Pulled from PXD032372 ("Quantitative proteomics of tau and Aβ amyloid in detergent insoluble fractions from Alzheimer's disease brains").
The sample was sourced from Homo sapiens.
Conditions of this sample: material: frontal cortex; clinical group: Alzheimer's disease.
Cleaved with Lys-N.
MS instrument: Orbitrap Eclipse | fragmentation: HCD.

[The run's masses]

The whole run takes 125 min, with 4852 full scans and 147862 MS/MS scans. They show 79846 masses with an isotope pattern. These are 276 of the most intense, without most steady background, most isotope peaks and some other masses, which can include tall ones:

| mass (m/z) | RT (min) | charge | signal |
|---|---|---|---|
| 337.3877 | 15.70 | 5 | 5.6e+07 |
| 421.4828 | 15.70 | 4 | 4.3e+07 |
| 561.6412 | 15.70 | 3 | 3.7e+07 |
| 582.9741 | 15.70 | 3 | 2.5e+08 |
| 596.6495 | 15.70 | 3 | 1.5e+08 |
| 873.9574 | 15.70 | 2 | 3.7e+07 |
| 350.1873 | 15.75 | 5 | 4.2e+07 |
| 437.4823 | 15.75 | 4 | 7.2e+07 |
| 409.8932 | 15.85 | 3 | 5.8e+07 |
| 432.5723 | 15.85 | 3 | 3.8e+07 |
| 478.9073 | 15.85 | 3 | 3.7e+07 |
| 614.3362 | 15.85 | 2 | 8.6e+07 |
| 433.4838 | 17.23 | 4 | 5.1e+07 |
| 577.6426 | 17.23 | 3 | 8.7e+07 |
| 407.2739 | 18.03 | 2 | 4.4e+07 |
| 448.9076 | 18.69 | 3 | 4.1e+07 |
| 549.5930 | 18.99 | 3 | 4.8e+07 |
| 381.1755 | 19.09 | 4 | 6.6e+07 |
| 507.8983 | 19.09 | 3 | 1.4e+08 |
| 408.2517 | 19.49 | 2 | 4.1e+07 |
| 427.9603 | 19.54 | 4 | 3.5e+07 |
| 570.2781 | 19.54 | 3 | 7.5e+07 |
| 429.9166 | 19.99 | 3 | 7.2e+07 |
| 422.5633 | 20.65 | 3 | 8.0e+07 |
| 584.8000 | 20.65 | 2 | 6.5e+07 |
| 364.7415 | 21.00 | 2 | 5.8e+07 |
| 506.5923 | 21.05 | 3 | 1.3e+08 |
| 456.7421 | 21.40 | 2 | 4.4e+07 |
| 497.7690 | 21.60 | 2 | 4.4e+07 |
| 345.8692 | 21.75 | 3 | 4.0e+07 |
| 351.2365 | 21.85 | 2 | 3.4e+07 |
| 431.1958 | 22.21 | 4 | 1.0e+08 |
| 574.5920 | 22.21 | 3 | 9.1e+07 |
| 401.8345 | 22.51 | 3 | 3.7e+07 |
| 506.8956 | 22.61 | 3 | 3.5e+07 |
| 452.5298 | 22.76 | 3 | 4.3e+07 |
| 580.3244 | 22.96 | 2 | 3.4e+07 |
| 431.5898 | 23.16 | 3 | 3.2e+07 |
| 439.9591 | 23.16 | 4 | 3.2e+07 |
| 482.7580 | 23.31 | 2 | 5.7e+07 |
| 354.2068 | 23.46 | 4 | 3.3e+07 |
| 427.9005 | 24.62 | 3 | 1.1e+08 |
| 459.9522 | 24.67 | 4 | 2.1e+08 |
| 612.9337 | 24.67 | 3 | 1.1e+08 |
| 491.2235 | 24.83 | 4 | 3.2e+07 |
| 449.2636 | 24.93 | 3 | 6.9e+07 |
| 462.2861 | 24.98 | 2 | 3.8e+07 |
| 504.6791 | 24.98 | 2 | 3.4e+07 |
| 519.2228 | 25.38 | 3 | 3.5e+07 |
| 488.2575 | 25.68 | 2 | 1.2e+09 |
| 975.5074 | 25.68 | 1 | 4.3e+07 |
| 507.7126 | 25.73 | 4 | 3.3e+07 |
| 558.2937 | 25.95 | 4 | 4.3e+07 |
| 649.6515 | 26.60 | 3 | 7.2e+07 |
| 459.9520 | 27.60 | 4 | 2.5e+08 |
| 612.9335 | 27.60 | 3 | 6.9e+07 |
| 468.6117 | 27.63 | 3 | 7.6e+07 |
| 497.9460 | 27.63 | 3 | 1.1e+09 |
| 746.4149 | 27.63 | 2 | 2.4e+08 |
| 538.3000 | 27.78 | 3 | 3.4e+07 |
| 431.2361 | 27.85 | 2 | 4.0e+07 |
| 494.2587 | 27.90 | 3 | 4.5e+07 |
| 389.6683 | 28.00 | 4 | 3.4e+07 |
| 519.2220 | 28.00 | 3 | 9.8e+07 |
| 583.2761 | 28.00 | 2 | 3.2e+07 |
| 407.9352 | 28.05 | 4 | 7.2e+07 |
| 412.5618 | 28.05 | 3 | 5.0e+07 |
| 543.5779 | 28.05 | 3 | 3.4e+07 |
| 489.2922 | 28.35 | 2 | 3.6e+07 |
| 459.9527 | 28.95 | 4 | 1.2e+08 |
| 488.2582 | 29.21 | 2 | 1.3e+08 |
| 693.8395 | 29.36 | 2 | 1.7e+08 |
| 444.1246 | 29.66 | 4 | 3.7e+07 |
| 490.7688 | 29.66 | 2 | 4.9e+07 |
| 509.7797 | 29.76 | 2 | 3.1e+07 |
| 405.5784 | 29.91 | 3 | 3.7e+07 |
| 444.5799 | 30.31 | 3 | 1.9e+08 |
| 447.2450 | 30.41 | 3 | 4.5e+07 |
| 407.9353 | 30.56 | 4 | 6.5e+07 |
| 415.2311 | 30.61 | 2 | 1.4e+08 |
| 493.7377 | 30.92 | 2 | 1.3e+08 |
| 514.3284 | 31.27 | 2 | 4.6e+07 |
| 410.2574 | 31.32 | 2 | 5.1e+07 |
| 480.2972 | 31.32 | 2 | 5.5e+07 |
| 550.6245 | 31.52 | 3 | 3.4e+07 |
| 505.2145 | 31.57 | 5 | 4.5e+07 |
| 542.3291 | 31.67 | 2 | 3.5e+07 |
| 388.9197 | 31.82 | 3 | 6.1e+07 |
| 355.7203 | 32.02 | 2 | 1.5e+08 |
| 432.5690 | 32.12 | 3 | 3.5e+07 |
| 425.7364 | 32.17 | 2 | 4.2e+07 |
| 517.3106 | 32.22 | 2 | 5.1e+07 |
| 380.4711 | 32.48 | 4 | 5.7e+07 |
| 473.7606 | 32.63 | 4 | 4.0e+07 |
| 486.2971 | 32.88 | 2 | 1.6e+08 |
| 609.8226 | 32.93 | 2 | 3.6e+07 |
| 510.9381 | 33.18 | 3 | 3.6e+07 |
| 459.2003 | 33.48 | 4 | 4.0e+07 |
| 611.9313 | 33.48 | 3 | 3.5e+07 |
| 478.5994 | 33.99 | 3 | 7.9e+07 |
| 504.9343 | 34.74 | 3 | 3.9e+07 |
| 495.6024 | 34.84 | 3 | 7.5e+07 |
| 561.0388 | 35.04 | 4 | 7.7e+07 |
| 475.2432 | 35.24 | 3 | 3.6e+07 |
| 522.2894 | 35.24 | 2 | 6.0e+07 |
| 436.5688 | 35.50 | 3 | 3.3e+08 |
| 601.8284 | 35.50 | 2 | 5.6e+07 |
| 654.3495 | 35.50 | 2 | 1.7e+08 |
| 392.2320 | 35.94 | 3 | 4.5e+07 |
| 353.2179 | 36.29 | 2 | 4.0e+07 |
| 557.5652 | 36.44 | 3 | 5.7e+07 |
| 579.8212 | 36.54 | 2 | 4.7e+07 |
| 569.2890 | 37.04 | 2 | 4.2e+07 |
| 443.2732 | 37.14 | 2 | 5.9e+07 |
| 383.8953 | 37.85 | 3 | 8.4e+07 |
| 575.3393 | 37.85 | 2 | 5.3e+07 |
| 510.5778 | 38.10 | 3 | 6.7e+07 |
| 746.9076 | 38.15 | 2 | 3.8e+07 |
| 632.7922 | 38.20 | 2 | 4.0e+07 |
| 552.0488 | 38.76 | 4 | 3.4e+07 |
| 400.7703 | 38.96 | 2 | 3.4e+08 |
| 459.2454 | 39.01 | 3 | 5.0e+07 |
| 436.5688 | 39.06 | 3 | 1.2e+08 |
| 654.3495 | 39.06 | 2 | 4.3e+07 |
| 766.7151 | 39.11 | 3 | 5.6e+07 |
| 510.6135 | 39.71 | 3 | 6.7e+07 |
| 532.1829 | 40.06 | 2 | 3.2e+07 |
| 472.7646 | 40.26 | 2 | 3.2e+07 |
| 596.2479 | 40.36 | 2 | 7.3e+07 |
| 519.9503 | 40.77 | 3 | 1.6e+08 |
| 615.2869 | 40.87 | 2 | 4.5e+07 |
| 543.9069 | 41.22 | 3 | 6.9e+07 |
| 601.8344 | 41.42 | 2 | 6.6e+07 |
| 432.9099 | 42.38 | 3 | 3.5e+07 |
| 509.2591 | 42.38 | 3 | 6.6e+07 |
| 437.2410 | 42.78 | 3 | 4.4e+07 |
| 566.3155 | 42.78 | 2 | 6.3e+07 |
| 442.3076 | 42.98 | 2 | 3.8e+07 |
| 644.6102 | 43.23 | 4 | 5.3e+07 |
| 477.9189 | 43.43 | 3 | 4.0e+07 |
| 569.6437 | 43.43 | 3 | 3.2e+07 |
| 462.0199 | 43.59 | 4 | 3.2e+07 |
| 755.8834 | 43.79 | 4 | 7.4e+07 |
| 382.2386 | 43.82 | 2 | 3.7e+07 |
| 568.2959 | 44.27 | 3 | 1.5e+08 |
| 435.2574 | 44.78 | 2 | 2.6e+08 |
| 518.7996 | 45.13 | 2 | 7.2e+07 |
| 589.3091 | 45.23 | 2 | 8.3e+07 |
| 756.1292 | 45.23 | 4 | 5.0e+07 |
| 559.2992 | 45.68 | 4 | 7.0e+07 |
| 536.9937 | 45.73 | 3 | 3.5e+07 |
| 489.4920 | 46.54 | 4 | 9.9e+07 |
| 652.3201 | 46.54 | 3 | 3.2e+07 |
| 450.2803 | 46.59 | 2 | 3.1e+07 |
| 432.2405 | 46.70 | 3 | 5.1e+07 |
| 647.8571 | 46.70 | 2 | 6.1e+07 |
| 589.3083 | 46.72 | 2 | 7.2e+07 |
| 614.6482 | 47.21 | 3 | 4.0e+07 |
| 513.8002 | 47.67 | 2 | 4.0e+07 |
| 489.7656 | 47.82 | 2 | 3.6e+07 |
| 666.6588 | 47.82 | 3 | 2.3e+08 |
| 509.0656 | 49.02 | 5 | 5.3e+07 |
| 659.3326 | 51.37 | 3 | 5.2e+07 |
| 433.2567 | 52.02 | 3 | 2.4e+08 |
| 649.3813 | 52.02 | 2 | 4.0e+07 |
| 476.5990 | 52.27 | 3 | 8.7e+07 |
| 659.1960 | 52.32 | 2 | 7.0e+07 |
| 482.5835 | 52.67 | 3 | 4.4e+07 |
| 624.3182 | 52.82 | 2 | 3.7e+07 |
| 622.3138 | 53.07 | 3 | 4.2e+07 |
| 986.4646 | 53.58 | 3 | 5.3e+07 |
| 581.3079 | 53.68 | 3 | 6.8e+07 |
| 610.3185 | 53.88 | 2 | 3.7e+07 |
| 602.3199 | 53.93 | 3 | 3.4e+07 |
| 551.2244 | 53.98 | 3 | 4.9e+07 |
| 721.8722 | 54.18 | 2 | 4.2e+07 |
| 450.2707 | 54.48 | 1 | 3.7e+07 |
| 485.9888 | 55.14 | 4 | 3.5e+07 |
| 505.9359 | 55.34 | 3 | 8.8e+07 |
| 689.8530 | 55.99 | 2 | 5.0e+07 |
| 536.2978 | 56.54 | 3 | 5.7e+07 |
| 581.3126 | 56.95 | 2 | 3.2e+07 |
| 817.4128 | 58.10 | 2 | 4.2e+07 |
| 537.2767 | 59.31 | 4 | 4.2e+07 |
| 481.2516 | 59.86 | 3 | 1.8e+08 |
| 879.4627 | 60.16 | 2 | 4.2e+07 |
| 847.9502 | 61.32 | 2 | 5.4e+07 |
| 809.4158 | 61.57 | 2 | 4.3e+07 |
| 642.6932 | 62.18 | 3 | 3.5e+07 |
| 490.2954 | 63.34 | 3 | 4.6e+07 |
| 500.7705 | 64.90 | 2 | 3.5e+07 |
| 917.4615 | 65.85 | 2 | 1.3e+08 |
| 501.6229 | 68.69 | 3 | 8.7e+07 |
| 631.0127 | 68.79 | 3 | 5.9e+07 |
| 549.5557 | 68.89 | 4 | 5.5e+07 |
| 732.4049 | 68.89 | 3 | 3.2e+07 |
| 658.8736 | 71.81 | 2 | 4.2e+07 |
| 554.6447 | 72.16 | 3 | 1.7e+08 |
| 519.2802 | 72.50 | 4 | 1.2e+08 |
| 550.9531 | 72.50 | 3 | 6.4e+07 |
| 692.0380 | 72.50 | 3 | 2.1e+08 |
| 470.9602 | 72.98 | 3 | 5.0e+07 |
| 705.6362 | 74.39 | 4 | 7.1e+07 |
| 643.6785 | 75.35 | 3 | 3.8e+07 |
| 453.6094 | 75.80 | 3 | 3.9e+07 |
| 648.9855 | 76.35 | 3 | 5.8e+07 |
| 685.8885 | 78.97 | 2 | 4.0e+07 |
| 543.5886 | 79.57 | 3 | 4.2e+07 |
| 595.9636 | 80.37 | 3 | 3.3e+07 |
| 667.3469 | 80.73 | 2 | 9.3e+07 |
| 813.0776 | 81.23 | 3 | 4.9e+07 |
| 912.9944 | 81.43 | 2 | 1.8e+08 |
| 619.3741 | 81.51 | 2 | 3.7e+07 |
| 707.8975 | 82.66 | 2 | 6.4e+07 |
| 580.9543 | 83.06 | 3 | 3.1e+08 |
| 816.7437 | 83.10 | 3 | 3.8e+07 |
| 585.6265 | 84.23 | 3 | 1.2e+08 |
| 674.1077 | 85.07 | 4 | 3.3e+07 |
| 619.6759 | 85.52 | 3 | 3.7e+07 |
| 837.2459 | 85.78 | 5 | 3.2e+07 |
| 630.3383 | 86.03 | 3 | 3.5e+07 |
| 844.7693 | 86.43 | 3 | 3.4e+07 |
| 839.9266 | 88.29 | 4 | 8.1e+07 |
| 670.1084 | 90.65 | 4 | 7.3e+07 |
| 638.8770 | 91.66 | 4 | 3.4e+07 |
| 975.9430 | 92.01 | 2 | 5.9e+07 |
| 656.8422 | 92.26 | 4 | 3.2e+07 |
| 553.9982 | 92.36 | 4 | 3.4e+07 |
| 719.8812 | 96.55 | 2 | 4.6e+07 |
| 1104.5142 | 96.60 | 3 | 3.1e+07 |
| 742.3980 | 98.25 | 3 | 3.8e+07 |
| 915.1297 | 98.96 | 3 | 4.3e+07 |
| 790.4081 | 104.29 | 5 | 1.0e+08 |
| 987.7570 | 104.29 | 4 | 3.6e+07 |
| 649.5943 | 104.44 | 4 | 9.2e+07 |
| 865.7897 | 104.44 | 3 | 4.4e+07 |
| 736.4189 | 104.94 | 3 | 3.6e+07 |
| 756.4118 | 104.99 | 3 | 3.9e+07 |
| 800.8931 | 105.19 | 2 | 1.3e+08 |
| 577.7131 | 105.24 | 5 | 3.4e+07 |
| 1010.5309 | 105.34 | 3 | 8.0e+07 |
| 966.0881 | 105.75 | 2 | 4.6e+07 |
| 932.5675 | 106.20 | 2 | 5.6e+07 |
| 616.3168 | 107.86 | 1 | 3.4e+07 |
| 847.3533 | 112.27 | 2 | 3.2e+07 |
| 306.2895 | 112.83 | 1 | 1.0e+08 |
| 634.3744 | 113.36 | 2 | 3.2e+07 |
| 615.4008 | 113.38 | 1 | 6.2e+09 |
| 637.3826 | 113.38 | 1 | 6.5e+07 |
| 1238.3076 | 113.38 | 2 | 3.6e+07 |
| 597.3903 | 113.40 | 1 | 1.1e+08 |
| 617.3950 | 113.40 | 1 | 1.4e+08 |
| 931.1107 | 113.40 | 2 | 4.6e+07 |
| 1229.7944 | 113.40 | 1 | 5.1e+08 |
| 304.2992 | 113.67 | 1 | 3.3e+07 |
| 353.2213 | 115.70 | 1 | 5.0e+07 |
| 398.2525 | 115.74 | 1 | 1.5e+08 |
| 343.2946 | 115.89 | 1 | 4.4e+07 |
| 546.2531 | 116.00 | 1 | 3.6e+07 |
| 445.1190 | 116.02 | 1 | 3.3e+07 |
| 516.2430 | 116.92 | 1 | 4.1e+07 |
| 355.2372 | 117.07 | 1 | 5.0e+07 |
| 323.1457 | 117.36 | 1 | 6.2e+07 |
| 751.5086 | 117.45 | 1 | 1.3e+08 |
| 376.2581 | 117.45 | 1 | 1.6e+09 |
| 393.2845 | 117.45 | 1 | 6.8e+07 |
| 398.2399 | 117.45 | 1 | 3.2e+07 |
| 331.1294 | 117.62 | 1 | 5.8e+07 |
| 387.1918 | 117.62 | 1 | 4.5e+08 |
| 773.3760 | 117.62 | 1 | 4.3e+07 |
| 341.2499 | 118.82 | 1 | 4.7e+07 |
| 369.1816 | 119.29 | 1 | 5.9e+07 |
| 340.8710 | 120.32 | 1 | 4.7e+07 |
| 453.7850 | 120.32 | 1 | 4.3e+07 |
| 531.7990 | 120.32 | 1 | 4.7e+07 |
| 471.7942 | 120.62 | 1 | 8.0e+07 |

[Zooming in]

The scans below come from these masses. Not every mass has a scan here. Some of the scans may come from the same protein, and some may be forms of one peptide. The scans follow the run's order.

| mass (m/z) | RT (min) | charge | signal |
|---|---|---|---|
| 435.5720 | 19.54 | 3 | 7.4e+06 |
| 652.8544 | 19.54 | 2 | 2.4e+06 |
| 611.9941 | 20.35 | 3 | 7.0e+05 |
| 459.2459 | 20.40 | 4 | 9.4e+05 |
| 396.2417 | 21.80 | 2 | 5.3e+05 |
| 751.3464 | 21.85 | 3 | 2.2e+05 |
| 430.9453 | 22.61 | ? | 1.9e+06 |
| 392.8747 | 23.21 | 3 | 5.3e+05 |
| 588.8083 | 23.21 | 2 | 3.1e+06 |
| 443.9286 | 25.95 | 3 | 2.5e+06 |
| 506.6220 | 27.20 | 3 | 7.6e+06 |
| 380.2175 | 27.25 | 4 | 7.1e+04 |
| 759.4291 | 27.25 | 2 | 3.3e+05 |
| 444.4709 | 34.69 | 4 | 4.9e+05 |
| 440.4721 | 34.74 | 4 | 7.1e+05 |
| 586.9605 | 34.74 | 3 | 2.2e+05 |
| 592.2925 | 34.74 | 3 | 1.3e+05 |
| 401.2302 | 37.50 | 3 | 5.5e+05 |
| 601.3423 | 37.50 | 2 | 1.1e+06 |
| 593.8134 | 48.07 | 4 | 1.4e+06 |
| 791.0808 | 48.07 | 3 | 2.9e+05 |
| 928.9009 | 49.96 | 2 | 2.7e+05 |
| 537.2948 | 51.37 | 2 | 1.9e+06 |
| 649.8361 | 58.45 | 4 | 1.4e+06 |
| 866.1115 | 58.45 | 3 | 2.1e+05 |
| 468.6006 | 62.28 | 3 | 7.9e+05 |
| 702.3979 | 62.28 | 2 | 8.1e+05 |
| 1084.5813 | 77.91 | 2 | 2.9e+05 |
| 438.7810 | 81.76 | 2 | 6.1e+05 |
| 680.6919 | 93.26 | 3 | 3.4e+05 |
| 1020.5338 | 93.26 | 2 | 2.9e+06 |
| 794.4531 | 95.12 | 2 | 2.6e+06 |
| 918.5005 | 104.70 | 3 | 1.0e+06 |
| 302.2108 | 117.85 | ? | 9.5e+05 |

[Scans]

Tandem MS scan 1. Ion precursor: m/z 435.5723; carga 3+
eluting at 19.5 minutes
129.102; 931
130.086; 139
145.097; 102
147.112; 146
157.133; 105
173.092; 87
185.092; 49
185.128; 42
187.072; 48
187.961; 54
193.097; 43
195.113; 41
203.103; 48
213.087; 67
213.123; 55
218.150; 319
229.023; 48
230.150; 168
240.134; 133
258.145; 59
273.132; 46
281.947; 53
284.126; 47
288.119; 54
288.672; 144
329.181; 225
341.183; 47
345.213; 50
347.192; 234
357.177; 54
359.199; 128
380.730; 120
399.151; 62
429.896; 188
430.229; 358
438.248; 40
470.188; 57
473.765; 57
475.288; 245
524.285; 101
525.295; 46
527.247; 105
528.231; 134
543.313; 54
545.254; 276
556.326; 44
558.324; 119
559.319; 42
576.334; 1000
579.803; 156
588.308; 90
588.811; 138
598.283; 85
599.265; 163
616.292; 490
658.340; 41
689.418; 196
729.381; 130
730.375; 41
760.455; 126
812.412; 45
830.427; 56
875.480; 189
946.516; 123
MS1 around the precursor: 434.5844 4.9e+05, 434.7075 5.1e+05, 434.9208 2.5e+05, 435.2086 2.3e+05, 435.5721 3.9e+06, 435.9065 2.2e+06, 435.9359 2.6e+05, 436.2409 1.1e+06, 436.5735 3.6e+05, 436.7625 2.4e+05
Ion assignments:
m/z 129.102: y1-H2O+
m/z 130.086: y1-NH3+
m/z 145.097: int(TA-CO)
m/z 147.112: y1+
m/z 157.133: int(AI-CO)
m/z 173.092: int(TA)
m/z 185.128: int(AI)
m/z 187.072: int(AD)
m/z 218.150: y2+
m/z 230.150: a2+
m/z 240.134: b2-H2O+
m/z 258.145: b2+
m/z 273.132: b5++
m/z 288.119: int(TAD)
m/z 288.672: y5++
m/z 329.181: y3-H2O+
m/z 341.183: b3-H2O+
m/z 345.213: y6++
m/z 347.192: y3+
m/z 359.199: b3+
m/z 380.730: y7++
m/z 429.896: prec-NH3+++
m/z 430.229: b4+
m/z 438.248: y8++
m/z 473.765: y9++
m/z 475.288: y4+
m/z 524.285: y10++
m/z 527.247: b5-H2O+
m/z 528.231: b5-NH3+
m/z 545.254: b5+
m/z 558.324: y5-H2O+
m/z 576.334: y5+
m/z 579.803: b11++
m/z 588.811: y11++
m/z 598.283: b6-H2O+
m/z 599.265: b6-NH3+
m/z 616.292: b6+
m/z 689.418: y6+
m/z 729.381: b7+
m/z 760.455: y7+
m/z 812.412: b8-H2O+
m/z 830.427: b8+
m/z 875.480: y8+
m/z 946.516: y9+
Suggested sequence: KETADAITKEAK [99%]

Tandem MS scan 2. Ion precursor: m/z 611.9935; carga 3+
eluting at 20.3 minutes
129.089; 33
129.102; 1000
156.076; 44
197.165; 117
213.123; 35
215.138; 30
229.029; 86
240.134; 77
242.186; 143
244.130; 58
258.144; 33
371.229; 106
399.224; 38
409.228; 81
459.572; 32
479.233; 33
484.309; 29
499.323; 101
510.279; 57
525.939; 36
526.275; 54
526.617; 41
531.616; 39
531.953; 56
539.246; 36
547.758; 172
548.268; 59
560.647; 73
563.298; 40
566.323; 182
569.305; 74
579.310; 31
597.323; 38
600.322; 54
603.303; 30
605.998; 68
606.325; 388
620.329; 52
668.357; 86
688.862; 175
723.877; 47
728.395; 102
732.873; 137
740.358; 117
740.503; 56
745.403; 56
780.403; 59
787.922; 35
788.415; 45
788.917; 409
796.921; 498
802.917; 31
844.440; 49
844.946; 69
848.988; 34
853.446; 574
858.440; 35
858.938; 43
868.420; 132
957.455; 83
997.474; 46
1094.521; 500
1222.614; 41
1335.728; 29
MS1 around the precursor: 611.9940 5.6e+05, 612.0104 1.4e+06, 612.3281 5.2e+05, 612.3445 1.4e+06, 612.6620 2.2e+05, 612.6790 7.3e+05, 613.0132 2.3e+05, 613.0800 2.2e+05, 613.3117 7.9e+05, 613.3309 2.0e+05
Ion assignments:
m/z 215.138: y2+
m/z 240.134: b2-H2O+
m/z 258.144: b2+
m/z 399.224: y4-H2O+
m/z 479.233: int(LHNN)
m/z 620.329: y11++
m/z 688.862: y12++
m/z 745.403: y13++
m/z 780.403: y14-NH3++
m/z 788.917: y14++
m/z 844.440: y15-H2O++
m/z 844.946: y15-H2O++ isotope
m/z 853.446: y15++
m/z 858.938: b15++
m/z 1222.614: y11-NH3+
Suggested sequence: KESLHNNPANRRTTPV [90%]
Probable co-eluting peptide: KIKELKPEQETTPRH, 3+, precursor 612.01. Ions: y1+ 156.076, b2+ 242.186, y3+ 409.228, b4+ 499.323, y4+ 510.279, b6+ 740.503, y7+ 868.420, y8+ 997.474, y9+ 1094.521

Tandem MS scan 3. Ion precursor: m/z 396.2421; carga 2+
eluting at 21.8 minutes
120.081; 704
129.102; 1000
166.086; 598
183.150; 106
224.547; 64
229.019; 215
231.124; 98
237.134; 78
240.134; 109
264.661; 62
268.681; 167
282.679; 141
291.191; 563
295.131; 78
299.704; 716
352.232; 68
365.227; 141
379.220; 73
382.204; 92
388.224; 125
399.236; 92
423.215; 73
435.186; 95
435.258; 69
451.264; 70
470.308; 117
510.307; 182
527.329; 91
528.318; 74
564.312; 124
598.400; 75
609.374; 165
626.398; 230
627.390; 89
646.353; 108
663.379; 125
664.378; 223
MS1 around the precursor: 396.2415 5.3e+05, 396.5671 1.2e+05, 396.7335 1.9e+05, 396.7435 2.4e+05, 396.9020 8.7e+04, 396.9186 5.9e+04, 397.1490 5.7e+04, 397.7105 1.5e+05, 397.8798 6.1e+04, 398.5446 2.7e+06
Ion assignments:
m/z 120.081: imm F
m/z 166.086: y1+
m/z 399.236: int(VKGN)
m/z 510.307: b5-NH3+
m/z 527.329: b5+
m/z 564.312: y5+
m/z 598.400: a6+
m/z 609.374: b6-NH3+
m/z 626.398: b6+
m/z 646.353: y6-NH3+
m/z 663.379: y6+
Suggested sequence: KVKGNVF [80%]; alternatively KKGNVVF [5%]
More than one peptide fits the precursor and some of the fragments.

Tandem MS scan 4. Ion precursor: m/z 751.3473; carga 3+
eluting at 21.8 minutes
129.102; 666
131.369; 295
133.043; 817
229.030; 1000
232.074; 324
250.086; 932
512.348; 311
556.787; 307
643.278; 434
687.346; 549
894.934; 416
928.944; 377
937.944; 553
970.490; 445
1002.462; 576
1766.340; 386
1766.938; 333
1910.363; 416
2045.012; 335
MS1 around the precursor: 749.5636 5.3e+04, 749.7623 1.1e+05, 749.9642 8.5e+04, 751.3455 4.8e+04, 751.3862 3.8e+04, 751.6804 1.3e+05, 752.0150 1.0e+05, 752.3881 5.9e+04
Ion assignments:
m/z 133.043: imm C(cam)
m/z 232.074: y2-H2O+
m/z 250.086: y2+
m/z 556.787: b9++
m/z 928.944: b16-H2O++
m/z 937.944: b16++
Suggested sequence: KRSPEEKQEM[Oxidation]LQTEGSQC[Carbamidomethyl]A [60%]

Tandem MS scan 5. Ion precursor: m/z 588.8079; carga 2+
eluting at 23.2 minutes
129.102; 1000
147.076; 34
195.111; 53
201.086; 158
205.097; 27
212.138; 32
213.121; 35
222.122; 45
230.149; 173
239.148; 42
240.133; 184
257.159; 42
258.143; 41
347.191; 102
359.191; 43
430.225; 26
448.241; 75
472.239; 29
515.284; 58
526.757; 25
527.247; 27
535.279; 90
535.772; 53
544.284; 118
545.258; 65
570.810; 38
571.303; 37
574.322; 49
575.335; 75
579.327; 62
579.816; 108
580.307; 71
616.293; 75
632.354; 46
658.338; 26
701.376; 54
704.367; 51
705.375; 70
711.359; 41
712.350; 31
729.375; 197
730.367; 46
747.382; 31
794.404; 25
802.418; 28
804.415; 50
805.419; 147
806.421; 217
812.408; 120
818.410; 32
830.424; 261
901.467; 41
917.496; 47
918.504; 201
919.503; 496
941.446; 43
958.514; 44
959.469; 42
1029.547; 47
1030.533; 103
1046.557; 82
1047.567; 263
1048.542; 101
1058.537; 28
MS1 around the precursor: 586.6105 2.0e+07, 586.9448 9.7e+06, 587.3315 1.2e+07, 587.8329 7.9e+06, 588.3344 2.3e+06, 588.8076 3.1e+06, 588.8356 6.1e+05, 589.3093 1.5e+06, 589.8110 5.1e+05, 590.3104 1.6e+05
Against scan 1, the neutral mass is about 128.09 Da lighter. The peaks in common include scan 1's b2+, b3+, b4+, b5+, b6+, b7+ and b8+. Moved by the same mass: that scan's y4+ to 347.191 (y3+ here), y5+ to 448.241 (y4+ here), y7+ to 632.354 (y6+ here), y8+ to 747.382 (y7+ here), y9+ to 818.410 (y8+ here).
Ion assignments:
m/z 201.086: y2-H2O+
m/z 230.149: a2+
m/z 240.133: b2-H2O+
m/z 258.143: b2+
m/z 347.191: y3+
m/z 359.191: b3+
m/z 430.225: b4+
m/z 448.241: y4+
m/z 527.247: b5-H2O+
m/z 535.279: b10-H2O++
m/z 535.772: b10-NH3++
m/z 544.284: b10++
m/z 545.258: b5+
m/z 616.293: b6+
m/z 632.354: y6+
m/z 701.376: a7+
m/z 711.359: b7-H2O+
m/z 712.350: b7-NH3+
m/z 729.375: b7+
m/z 730.367: y7-NH3+
m/z 747.382: y7+
m/z 812.408: b8-H2O+
m/z 818.410: y8+
m/z 830.424: b8+
m/z 901.467: y9-H2O+
m/z 958.514: b9+
Suggested sequence: KETADAITKEA [99%]

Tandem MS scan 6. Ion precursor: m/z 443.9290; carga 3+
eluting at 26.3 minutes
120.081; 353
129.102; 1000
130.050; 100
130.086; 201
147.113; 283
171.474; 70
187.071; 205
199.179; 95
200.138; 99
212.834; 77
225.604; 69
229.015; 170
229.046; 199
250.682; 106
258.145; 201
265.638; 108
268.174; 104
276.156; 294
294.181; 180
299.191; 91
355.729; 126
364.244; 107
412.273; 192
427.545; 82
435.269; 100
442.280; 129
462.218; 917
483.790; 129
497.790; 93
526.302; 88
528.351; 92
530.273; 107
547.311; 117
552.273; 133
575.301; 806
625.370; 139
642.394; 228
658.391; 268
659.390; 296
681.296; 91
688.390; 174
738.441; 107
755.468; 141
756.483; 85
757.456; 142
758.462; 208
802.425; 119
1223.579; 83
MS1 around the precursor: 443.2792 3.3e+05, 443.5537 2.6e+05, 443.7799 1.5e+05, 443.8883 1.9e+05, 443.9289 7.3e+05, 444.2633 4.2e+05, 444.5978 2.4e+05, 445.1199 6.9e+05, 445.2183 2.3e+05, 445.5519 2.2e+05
Ion assignments:
m/z 129.102: b2++
m/z 130.086: y1-NH3+
m/z 147.113: y1+
m/z 187.071: int(GE)
m/z 200.138: int(KA)
m/z 258.145: y2-H2O+
m/z 276.156: y2+
m/z 462.218: y4+
m/z 528.351: b5+
m/z 575.301: y5+
m/z 625.370: b6-NH3+
m/z 642.394: b6+
m/z 688.390: y6+
m/z 738.441: b7-NH3+
m/z 755.468: b7+
m/z 802.425: y7+
Suggested sequence: KKATVNLLGEEK [99%]

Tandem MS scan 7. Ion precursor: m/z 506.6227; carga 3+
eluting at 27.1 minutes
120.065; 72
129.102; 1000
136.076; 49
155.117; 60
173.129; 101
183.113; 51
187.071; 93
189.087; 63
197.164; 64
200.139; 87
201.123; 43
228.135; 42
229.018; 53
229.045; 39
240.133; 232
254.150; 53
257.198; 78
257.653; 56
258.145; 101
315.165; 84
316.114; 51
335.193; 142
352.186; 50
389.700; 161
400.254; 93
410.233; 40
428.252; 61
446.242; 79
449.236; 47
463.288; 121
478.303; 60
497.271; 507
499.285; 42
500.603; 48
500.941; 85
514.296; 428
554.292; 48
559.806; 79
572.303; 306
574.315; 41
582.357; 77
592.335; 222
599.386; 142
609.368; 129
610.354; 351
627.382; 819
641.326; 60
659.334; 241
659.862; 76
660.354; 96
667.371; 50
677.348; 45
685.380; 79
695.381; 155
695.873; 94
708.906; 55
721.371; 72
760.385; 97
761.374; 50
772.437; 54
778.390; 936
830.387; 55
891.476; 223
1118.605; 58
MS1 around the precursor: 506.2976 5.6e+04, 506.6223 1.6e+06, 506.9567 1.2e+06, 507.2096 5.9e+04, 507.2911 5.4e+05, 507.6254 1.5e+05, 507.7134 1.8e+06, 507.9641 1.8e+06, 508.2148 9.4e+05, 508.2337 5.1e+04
Ion assignments:
m/z 120.065: y1+
m/z 173.129: int(TV-CO)
m/z 183.113: b2-NH3+
m/z 187.071: int(GE)
m/z 189.087: y2-H2O+
m/z 200.139: b2+
m/z 201.123: int(TV)
m/z 228.135: int(NL)
m/z 240.133: int(EK-H2O)
m/z 257.198: int(KK)
m/z 257.653: b5++
m/z 258.145: int(EK)
m/z 315.165: int(TVN)
m/z 316.114: int(GEE)
m/z 335.193: y3+
m/z 352.186: y6-H2O++
m/z 389.700: y7++
m/z 400.254: b4+
m/z 428.252: int(TVNL)
m/z 446.242: y8++
m/z 463.288: y4+
m/z 497.271: b5-NH3+
m/z 500.941: prec-NH3+++
m/z 514.296: b5+
m/z 559.806: y10++
m/z 574.315: y5-H2O+
m/z 592.335: y5+
m/z 599.386: a6+
m/z 609.368: b6-H2O+
m/z 610.354: b6-NH3+
m/z 627.382: b6+
m/z 659.862: y12++
m/z 695.381: y13++
m/z 721.371: y6+
m/z 760.385: y7-H2O+
m/z 761.374: y7-NH3+
m/z 778.390: y7+
m/z 891.476: y8+
m/z 1118.605: y10+
Suggested sequence: KATVNLLGEEKKST [99%]

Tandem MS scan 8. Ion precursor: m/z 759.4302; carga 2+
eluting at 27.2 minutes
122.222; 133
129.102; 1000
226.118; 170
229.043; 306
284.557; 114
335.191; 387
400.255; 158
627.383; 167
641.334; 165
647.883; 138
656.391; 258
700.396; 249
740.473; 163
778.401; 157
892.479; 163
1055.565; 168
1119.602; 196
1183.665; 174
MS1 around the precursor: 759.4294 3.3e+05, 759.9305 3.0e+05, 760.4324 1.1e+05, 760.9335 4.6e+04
The same neutral mass as scan 7, in a different charge state and at about the same time. Shared peaks include that scan's b4+, b6+, y3+ and y7+.
Ion assignments:
m/z 335.191: y3+
m/z 400.255: b4+
m/z 627.383: b6+
m/z 647.883: b12-NH3++
m/z 656.391: b12++
m/z 740.473: b7+
m/z 778.401: y7+
m/z 1055.565: b10+
m/z 1183.665: b11+
Suggested sequence: KATVNLLGEEKKST [90%]

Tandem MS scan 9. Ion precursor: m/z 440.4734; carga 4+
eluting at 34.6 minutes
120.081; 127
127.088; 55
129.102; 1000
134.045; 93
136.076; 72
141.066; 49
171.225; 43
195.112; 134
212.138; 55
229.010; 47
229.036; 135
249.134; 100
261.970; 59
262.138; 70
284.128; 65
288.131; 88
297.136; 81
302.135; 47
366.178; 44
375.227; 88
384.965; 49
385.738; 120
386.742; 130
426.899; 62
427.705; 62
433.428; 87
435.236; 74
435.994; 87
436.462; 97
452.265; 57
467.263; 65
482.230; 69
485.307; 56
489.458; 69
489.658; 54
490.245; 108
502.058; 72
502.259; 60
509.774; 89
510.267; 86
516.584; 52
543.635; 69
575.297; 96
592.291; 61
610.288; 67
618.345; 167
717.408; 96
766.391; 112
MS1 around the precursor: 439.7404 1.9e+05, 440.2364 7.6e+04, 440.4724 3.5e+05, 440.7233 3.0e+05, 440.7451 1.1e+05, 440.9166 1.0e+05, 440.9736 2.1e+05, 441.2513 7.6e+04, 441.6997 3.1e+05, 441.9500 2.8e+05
Ion assignments:
m/z 134.045: y1+
m/z 249.134: b2-NH3+
m/z 262.138: y2+
m/z 297.136: b5-NH3++
m/z 302.135: int(DSV)
m/z 375.227: y3+
m/z 452.265: y8++
m/z 482.230: b4+
m/z 485.307: int(KDLK)
m/z 490.245: y4+
m/z 509.774: y9++
m/z 575.297: y10++
m/z 592.291: b5-H2O+
m/z 610.288: b5+
m/z 618.345: y5+
m/z 717.408: y6+
Suggested sequence: KHESQMDSVVKDLKD [99%]

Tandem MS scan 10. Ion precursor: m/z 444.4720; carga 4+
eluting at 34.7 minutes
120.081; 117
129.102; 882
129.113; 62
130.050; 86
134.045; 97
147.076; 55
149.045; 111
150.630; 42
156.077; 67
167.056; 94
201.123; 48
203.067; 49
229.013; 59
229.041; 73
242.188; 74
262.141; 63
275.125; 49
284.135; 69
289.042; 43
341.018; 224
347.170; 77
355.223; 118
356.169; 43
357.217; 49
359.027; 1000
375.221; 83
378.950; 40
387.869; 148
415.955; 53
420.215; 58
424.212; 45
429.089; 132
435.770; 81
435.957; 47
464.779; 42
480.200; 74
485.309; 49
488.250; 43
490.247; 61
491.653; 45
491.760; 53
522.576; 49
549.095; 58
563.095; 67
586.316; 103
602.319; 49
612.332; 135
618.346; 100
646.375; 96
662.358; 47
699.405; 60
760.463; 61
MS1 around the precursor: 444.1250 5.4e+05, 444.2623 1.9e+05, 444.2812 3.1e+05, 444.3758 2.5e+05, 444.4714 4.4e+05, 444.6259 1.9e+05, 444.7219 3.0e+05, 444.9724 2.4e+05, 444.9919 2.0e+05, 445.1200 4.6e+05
Relative to scan 9, the neutral mass is about 15.99 Da heavier. Recurring here: that scan's y1+, y2+, y3+, y4+ and y5+.
Ion assignments:
m/z 134.045: y1+
m/z 262.141: y2+
m/z 357.217: y3-H2O+
m/z 375.221: y3+
m/z 480.200: b8++
m/z 490.247: y4+
m/z 618.346: y5+
m/z 699.405: y6-H2O+
Suggested sequence: KHESQM[Oxidation]DSVVKDLKD [90%]

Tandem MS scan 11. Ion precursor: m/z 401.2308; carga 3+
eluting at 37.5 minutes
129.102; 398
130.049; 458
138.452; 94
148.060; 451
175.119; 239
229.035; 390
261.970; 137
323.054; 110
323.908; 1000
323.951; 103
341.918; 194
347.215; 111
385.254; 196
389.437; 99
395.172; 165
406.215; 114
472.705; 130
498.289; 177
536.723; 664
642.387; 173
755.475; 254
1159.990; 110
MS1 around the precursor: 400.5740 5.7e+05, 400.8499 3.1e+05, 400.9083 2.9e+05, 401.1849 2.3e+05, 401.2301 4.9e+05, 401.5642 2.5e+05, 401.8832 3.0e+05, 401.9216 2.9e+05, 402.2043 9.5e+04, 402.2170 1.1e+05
Compared with scan 6, the neutral mass is about 128.09 Da lighter. The peaks in common include scan 6's b2++, b6+ and b7+. Shifted by that mass: that scan's y2+ to 148.060 (y1+ here).
Ion assignments:
m/z 129.102: b2++
m/z 130.049: y1-H2O+
m/z 148.060: y1+
m/z 642.387: b6+
m/z 755.475: b7+
Suggested sequence: KKATVNLLGEE [90%]

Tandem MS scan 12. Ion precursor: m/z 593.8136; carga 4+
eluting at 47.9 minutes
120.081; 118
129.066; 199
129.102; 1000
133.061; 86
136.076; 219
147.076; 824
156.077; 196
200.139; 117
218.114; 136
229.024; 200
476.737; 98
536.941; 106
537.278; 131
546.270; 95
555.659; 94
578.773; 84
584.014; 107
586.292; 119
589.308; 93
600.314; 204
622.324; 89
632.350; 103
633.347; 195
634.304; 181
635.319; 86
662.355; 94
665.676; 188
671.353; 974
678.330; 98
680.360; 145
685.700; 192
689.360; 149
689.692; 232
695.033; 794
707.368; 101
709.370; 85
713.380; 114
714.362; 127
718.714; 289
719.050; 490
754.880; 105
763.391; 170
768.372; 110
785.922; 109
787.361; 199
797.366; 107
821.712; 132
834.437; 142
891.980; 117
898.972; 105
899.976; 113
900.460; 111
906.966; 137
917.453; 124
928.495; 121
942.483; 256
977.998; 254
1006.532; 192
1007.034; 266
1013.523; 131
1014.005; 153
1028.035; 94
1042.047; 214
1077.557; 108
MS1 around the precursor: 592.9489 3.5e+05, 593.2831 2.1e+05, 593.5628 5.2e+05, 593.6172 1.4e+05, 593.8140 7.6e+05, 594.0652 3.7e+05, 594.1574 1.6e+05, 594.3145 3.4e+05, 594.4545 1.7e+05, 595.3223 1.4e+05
Ion assignments:
m/z 129.066: y2-H2O+
m/z 147.076: y2+
m/z 200.139: b2+
m/z 218.114: y3+
m/z 589.308: prec-NH3++++
m/z 600.314: b17+++
m/z 633.347: b18+++
m/z 671.353: b19+++
m/z 695.033: b20+++
m/z 718.714: b21+++
m/z 719.050: b21+++ isotope
m/z 785.922: b15++
m/z 899.976: b17++
m/z 1006.532: b19++
m/z 1007.034: b19++ isotope
m/z 1042.047: b20++
m/z 1077.557: b21++
Suggested sequence: KASSLPGSLQRSRSDIDVNAAAGA via the M+1 peak [90%]

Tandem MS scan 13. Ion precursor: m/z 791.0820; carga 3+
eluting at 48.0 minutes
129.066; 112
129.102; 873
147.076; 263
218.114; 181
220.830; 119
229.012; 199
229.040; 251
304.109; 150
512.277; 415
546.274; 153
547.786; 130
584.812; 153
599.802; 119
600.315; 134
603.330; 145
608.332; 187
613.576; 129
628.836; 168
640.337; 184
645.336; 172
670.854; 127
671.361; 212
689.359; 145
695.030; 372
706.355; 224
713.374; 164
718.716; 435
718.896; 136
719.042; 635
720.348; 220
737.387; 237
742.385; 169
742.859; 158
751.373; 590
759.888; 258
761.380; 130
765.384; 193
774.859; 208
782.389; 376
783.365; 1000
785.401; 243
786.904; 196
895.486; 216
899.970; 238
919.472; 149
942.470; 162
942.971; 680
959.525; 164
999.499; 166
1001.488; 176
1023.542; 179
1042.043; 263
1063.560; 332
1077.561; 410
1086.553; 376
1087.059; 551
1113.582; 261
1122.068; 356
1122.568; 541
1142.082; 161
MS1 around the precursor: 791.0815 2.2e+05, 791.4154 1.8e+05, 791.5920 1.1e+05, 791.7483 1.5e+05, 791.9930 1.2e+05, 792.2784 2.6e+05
Ion assignments:
m/z 129.066: y2-H2O+
m/z 147.076: y2+
m/z 218.114: y3+
m/z 785.401: prec-NH3+++
m/z 899.970: b17++
m/z 942.971: y19++
m/z 1042.043: b20++
m/z 1077.561: b21++
m/z 1086.553: y22++
m/z 1087.059: y22++ isotope
m/z 1122.068: y23++
m/z 1122.568: y23++ isotope
Suggested sequence: KASSLPGSLQRSRSDIDVNAAAGA [90%]

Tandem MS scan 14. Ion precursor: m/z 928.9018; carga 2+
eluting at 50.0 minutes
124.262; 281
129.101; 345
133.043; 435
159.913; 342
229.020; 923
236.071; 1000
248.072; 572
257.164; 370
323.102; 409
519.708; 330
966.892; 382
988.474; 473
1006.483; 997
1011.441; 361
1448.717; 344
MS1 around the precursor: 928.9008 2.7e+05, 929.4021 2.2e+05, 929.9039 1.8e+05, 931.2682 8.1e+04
Ion assignments:
m/z 133.043: imm C(cam)
m/z 236.071: y2+
m/z 323.102: y3+
m/z 988.474: b10-H2O+
m/z 1006.483: b10+
Suggested sequence: KELAGGDFTSPDASASSC[Carbamidomethyl]G [60%]

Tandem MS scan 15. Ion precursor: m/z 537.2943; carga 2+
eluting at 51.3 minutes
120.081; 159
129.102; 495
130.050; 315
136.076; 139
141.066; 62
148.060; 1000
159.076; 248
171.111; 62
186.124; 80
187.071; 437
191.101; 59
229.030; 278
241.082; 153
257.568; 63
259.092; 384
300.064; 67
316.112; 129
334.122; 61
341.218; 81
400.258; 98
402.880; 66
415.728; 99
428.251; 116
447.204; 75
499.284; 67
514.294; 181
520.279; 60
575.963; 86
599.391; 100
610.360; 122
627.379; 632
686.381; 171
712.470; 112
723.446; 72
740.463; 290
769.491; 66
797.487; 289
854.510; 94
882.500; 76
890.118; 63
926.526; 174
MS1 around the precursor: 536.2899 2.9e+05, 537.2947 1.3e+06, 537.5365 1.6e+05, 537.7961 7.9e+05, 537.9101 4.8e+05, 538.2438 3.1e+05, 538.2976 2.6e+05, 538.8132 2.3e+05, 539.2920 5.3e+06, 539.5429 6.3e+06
Against scan 11, this peptide measures about 128.10 Da lighter. Recurring here: that scan's y1+. Shifted by that mass: scan 11's b6+ to 514.294 (b5+ here), b7+ to 627.379 (b6+ here).
Ion assignments:
m/z 130.050: y1-H2O+
m/z 148.060: y1+
m/z 159.076: int(GE-CO)
m/z 171.111: int(LG)
m/z 187.071: int(GE)
m/z 259.092: y2-H2O+
m/z 316.112: y3-H2O+
m/z 334.122: y3+
m/z 341.218: int(NLL)
m/z 400.258: b4+
m/z 428.251: int(TVNL)
m/z 447.204: y4+
m/z 514.294: b5+
m/z 610.360: b6-NH3+
m/z 627.379: b6+
m/z 712.470: a7+
m/z 723.446: b7-NH3+
m/z 740.463: b7+
m/z 769.491: a8+
m/z 797.487: b8+
m/z 926.526: b9+
Suggested sequence: KATVNLLGEE [99%]

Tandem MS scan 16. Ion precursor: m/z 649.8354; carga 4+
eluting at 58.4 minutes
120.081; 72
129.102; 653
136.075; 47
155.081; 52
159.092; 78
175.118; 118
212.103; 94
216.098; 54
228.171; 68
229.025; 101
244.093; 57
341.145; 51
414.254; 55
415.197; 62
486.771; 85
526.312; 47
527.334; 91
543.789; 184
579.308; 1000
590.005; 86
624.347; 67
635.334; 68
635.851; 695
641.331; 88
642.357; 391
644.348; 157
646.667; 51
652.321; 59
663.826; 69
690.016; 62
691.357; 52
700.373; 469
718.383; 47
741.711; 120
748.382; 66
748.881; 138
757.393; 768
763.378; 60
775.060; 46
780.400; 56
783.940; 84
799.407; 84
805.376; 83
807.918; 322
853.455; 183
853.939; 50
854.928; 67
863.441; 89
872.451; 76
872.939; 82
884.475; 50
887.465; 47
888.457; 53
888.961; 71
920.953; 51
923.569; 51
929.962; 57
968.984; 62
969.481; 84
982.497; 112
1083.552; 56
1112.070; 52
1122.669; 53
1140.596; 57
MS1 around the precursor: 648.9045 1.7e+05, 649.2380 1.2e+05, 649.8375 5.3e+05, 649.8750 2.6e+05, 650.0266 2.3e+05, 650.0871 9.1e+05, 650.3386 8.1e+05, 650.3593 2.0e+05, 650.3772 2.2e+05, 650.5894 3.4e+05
Ion assignments:
m/z 159.092: imm W
m/z 175.118: y1+
m/z 212.103: int(PN)
m/z 216.098: int(TN)
m/z 228.171: b2+
m/z 244.093: int(NE)
m/z 341.145: int(PNE)
m/z 414.254: b3+
m/z 415.197: int(WLD)
m/z 486.771: y8++
m/z 526.312: y4-H2O+
m/z 527.334: b4+
m/z 543.789: y9++
m/z 579.308: y10++
m/z 624.347: b5-H2O+
m/z 635.851: y11++
m/z 642.357: b5+
m/z 652.321: y17+++
m/z 663.826: b11++
m/z 700.373: y12++
m/z 748.382: y13-H2O++
m/z 748.881: y13-NH3++
m/z 757.393: y13++
m/z 799.407: y14-NH3++
m/z 807.918: y14++
m/z 853.455: b7+
m/z 863.441: y15-H2O++
m/z 872.451: y15++
m/z 884.475: y7-NH3+
m/z 920.953: y16-NH3++
m/z 968.984: y17-H2O++
m/z 969.481: y17-NH3++
m/z 982.497: b8+
m/z 1083.552: b9+
m/z 1140.596: y10-NH3+
Suggested sequence: KVWLDPNETNEIANANSRQQIR [99%]

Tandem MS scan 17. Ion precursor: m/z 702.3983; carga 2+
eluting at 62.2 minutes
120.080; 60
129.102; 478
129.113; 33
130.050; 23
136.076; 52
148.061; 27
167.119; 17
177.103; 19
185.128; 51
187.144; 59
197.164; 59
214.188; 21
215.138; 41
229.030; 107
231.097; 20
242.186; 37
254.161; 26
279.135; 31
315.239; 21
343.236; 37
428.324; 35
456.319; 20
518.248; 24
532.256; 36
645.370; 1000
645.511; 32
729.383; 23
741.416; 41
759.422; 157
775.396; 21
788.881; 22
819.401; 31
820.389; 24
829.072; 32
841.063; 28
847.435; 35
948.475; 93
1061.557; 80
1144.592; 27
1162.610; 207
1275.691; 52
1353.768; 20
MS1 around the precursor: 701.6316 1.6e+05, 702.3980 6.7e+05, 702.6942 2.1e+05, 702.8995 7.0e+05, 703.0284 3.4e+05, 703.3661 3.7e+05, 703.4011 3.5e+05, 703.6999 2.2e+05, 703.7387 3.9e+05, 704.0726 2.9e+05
Ion assignments:
m/z 129.113: imm R
m/z 136.076: imm Y
m/z 187.144: int(IT-CO)
m/z 214.188: a2+
m/z 215.138: int(IT)
m/z 242.186: b2+
m/z 254.161: int(PR)
m/z 279.135: y2+
m/z 315.239: a3+
m/z 343.236: b3+
m/z 428.324: a4+
m/z 456.319: b4+
m/z 645.370: y5+
m/z 741.416: b7-H2O+
m/z 759.422: b7+
m/z 847.435: y7+
m/z 948.475: y8+
m/z 1061.557: y9+
m/z 1144.592: y10-H2O+
m/z 1162.610: y10+
m/z 1275.691: y11+
Suggested sequence: KITLTSDPRLPY [99%]

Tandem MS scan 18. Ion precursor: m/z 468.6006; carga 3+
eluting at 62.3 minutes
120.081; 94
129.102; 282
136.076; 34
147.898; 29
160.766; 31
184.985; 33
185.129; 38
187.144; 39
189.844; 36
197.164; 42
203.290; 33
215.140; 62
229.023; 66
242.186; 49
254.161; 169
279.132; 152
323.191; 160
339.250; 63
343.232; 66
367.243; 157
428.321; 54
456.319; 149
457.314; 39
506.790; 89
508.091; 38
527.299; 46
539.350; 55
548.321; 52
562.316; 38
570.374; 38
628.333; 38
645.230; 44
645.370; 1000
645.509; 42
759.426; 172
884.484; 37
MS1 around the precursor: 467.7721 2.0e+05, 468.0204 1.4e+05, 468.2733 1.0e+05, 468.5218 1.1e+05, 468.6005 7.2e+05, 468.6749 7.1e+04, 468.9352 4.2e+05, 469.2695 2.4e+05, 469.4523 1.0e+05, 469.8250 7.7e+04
Same neutral mass as scan 17, in a different charge state and at about the same time. The peaks in common include scan 17's b2+, b3+, b4+, b7+, y2+ and y5+.
Ion assignments:
m/z 136.076: imm Y
m/z 187.144: int(IT-CO)
m/z 215.140: int(IT)
m/z 242.186: b2+
m/z 254.161: int(PR)
m/z 279.132: y2+
m/z 323.191: y5++
m/z 343.232: b3+
m/z 367.243: int(PRL)
m/z 428.321: a4+
m/z 456.319: b4+
m/z 506.790: b9++
m/z 539.350: b5-H2O+
m/z 548.321: y4+
m/z 628.333: y5-NH3+
m/z 645.370: y5+
m/z 759.426: b7+
Suggested sequence: KITLTSDPRLPY [99%]

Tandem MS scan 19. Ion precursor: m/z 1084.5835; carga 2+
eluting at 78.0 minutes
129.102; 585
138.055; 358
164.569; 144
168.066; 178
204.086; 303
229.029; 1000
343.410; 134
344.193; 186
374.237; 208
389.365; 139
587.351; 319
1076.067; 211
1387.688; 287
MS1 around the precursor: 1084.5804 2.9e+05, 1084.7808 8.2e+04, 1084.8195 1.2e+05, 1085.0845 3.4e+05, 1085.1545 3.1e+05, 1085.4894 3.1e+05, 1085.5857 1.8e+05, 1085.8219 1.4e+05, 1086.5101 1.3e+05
Ion assignments:
m/z 129.102: y1-H2O+
m/z 344.193: b3+
m/z 374.237: y3+
m/z 587.351: y5+
m/z 1076.067: prec-NH3++
m/z 1387.688: y12+
Suggested sequence: KQSPINIDEDLTQVNVNLK [60%]

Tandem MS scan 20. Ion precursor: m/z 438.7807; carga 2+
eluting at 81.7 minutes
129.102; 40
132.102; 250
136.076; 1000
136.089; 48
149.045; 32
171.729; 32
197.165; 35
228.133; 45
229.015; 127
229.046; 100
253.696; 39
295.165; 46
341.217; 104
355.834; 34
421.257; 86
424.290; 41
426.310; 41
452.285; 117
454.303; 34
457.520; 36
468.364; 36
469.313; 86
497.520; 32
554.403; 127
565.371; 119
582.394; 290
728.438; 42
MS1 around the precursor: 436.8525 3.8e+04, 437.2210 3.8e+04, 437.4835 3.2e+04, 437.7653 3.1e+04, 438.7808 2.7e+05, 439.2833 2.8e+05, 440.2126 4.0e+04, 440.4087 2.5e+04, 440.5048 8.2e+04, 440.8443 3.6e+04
Ion assignments:
m/z 132.102: y1+
m/z 136.076: imm Y
m/z 228.133: int(LN)
m/z 295.165: y2+
m/z 341.217: int(LLN)
m/z 452.285: b4-NH3+
m/z 454.303: int(LLNL)
m/z 469.313: b4+
m/z 554.403: a5+
m/z 565.371: b5-NH3+
m/z 582.394: b5+
m/z 728.438: b6-NH3+
Suggested sequence: KLLNLYI [75%]

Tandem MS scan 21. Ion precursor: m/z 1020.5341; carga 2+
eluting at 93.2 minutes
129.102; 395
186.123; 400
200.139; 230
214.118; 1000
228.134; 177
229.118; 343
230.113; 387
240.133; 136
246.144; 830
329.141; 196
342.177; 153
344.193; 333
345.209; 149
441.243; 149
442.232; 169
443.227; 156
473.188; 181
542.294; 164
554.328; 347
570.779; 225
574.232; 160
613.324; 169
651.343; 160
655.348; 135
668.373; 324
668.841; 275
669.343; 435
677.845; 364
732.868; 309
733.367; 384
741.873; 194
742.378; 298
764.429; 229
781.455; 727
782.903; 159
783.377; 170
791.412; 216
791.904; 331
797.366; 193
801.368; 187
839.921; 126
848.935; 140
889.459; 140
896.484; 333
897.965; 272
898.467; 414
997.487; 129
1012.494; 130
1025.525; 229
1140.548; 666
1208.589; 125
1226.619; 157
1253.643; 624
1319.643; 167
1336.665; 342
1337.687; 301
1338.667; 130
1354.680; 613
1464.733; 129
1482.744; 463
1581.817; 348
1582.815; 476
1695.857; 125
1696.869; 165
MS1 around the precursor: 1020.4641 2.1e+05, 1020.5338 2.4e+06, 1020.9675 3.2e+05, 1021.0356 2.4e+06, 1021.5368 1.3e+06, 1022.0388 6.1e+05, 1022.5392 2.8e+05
Ion assignments:
m/z 186.123: int(VN-CO)
m/z 214.118: int(VN)
m/z 228.134: y2-H2O+
m/z 229.118: y2-NH3+
m/z 230.113: int(TQ)
m/z 240.133: b2-NH3+
m/z 246.144: y2+
m/z 342.177: int(QVN)
m/z 344.193: b3+
m/z 345.209: y3+
m/z 441.243: b4+
m/z 442.232: y4-NH3+
m/z 443.227: int(TQVN)
m/z 473.188: int(IDED)
m/z 554.328: b5+
m/z 570.779: b10++
m/z 651.343: b6-NH3+
m/z 668.373: b6+
m/z 668.841: b12-H2O++
m/z 669.343: b12-H2O++ isotope
m/z 677.845: b12++
m/z 732.868: b13-H2O++
m/z 733.367: b13-NH3++
m/z 741.873: b13++
m/z 742.378: b13++ isotope
m/z 764.429: b7-NH3+
m/z 781.455: b7+
m/z 782.903: b14-NH3++
m/z 791.412: b14++
m/z 839.921: b15-NH3++
m/z 889.459: b16-NH3++
m/z 896.484: b8+
m/z 897.965: b16++
m/z 898.467: b16++ isotope
m/z 1025.525: b9+
m/z 1140.548: b10+
m/z 1253.643: b11+
m/z 1336.665: b12-H2O+
m/z 1354.680: b12+
m/z 1464.733: b13-H2O+
m/z 1482.744: b13+
m/z 1581.817: b14+
m/z 1582.815: y14-NH3+
m/z 1695.857: b15+
m/z 1696.869: y15+
Suggested sequence: KQSPINIDEDLTQVNVNL [99%]

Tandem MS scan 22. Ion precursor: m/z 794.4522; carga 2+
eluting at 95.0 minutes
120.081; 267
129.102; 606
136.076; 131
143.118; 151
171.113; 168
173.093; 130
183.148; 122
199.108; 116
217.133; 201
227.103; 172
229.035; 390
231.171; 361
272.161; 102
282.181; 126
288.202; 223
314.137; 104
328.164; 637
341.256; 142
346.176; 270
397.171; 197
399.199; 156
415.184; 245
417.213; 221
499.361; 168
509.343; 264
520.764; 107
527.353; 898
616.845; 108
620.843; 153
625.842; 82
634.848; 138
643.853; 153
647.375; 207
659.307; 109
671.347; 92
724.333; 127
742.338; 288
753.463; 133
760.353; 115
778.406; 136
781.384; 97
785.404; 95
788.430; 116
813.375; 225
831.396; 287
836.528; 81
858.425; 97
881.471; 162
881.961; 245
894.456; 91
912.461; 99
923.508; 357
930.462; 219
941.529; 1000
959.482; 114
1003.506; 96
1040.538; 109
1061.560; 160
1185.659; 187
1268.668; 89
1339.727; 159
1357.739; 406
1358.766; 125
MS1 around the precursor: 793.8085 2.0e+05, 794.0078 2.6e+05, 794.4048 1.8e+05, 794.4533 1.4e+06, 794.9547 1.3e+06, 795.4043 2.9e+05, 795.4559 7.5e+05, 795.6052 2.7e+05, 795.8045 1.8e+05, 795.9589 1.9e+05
Ion assignments:
m/z 120.081: imm F
m/z 231.171: y2+
m/z 272.161: int(TAV)
m/z 314.137: int(PES)
m/z 328.164: int(TPF-H2O)
m/z 341.256: b3+
m/z 346.176: int(TPF)
m/z 415.184: int(PEST)
m/z 417.213: int(PFTA)
m/z 499.361: a5+
m/z 509.343: b5-H2O+
m/z 527.353: b5+
m/z 634.848: b12-H2O++
m/z 643.853: b12++
m/z 647.375: y6+
m/z 659.307: int(PESTPF)
m/z 753.463: b7+
m/z 923.508: b9-H2O+
m/z 941.529: b9+
m/z 1061.560: y10+
m/z 1185.659: b11+
m/z 1268.668: b12-H2O+
m/z 1339.727: b13-H2O+
m/z 1357.739: b13+
Suggested sequence: KVLSVPESTPFTAVL [99%]

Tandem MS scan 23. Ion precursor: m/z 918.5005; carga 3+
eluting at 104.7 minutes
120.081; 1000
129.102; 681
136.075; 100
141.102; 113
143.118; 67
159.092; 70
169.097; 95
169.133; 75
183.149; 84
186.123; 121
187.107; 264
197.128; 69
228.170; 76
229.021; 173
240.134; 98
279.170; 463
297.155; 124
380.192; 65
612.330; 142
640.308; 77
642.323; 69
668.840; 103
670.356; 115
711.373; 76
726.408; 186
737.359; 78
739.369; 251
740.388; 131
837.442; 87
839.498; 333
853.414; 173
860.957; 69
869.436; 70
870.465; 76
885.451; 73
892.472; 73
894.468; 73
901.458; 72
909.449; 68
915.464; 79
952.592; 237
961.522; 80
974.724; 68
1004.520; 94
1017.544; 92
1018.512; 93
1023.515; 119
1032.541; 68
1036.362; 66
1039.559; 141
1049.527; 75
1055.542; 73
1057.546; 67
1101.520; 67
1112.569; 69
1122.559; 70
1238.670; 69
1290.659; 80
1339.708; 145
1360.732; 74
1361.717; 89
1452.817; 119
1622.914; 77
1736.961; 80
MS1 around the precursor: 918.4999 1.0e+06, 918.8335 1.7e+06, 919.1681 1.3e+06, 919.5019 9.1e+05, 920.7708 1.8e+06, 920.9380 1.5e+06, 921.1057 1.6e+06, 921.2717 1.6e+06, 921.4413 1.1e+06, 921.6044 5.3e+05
Ion assignments:
m/z 120.081: imm F
m/z 228.170: b2+
m/z 240.134: int(PAA)
m/z 279.170: y2+
m/z 297.155: int(PAQ)
m/z 670.356: b14++
m/z 726.408: b8+
m/z 839.498: b9+
m/z 952.592: b10+
m/z 1017.544: y10+
m/z 1339.708: b14+
m/z 1452.817: b15+
m/z 1622.914: b17+
m/z 1736.961: b18+
Suggested sequence: KVPAATSAIITNDGIGINPAQTAGNVFL [90%]

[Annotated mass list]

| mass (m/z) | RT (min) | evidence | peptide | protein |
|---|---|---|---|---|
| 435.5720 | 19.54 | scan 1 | KETADAITKEAK | REEP5 |
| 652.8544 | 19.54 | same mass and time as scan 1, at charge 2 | KETADAITKEAK | REEP5 |
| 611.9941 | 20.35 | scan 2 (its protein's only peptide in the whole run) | KESLHNNPANRRTTPV | CACNG3 (rests on one peptide) |
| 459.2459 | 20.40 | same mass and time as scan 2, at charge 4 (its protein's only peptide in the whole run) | KESLHNNPANRRTTPV | CACNG3 (rests on one peptide) |
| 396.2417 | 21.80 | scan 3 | KVKGNVF (uncertain) | RPL19, if the peptide is right |
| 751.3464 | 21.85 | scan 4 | KRSPEEKQEM[Oxidation]LQTEGSQC[Carbamidomethyl]A (uncertain) | ATP6V1H, if the peptide is right |
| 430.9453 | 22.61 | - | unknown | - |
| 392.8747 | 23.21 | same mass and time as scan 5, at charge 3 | KETADAITKEA | REEP5 |
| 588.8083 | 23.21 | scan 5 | KETADAITKEA | REEP5 |
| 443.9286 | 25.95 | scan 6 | KKATVNLLGEEK | REEP5 |
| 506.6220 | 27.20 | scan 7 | KATVNLLGEEKKST | REEP5 |
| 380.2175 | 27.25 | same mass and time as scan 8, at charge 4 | KATVNLLGEEKKST | REEP5 |
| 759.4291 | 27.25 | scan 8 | KATVNLLGEEKKST | REEP5 |
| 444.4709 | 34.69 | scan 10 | KHESQM[Oxidation]DSVVKDLKD | REEP5 |
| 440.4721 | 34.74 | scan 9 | KHESQMDSVVKDLKD | REEP5 |
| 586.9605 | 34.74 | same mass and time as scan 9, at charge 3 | KHESQMDSVVKDLKD | REEP5 |
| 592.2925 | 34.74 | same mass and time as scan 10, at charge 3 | KHESQM[Oxidation]DSVVKDLKD | REEP5 |
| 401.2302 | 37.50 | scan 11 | KKATVNLLGEE | REEP5 |
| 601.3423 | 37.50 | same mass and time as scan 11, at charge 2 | KKATVNLLGEE | REEP5 |
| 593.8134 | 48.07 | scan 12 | KASSLPGSLQRSRSDIDVNAAAGA via the M+1 peak | CLASP2 |
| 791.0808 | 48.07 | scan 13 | KASSLPGSLQRSRSDIDVNAAAGA | CLASP2 |
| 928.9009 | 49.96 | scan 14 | KELAGGDFTSPDASASSC[Carbamidomethyl]G (uncertain) | PPP1R9A, if the peptide is right |
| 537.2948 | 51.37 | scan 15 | KATVNLLGEE | REEP5 |
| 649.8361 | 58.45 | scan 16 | KVWLDPNETNEIANANSRQQIR | RPL19 |
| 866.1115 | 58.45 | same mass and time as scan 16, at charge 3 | KVWLDPNETNEIANANSRQQIR | RPL19 |
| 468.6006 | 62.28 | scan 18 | KITLTSDPRLPY | UFM1 |
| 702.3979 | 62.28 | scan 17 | KITLTSDPRLPY | UFM1 |
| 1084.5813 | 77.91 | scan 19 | KQSPINIDEDLTQVNVNLK (uncertain) | PTPRZ1, if the peptide is right |
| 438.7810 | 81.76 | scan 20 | KLLNLYI (uncertain) | CLASP2 (or a close relative), if the peptide is right |
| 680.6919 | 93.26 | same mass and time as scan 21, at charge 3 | KQSPINIDEDLTQVNVNL | PTPRZ1 |
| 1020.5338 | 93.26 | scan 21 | KQSPINIDEDLTQVNVNL | PTPRZ1 |
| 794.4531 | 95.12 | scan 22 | KVLSVPESTPFTAVL | UFM1 |
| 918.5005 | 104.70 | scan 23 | KVPAATSAIITNDGIGINPAQTAGNVFL | UFM1 |
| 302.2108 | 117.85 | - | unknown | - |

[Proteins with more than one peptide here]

- Scans 1, 5, 6, 7, 8, 9, 10, 11 and 15: 7 peptides of Receptor expression-enhancing protein 5 (REEP5, Q00765). These scans cover residues 147-161 and 164-189 of its 189 residues.
- Scans 17, 18, 22 and 23: 3 peptides of Ubiquitin-fold modifier 1 (UFM1, P61960). These scans cover residues 7-33 and 41-68 of its 85 residues.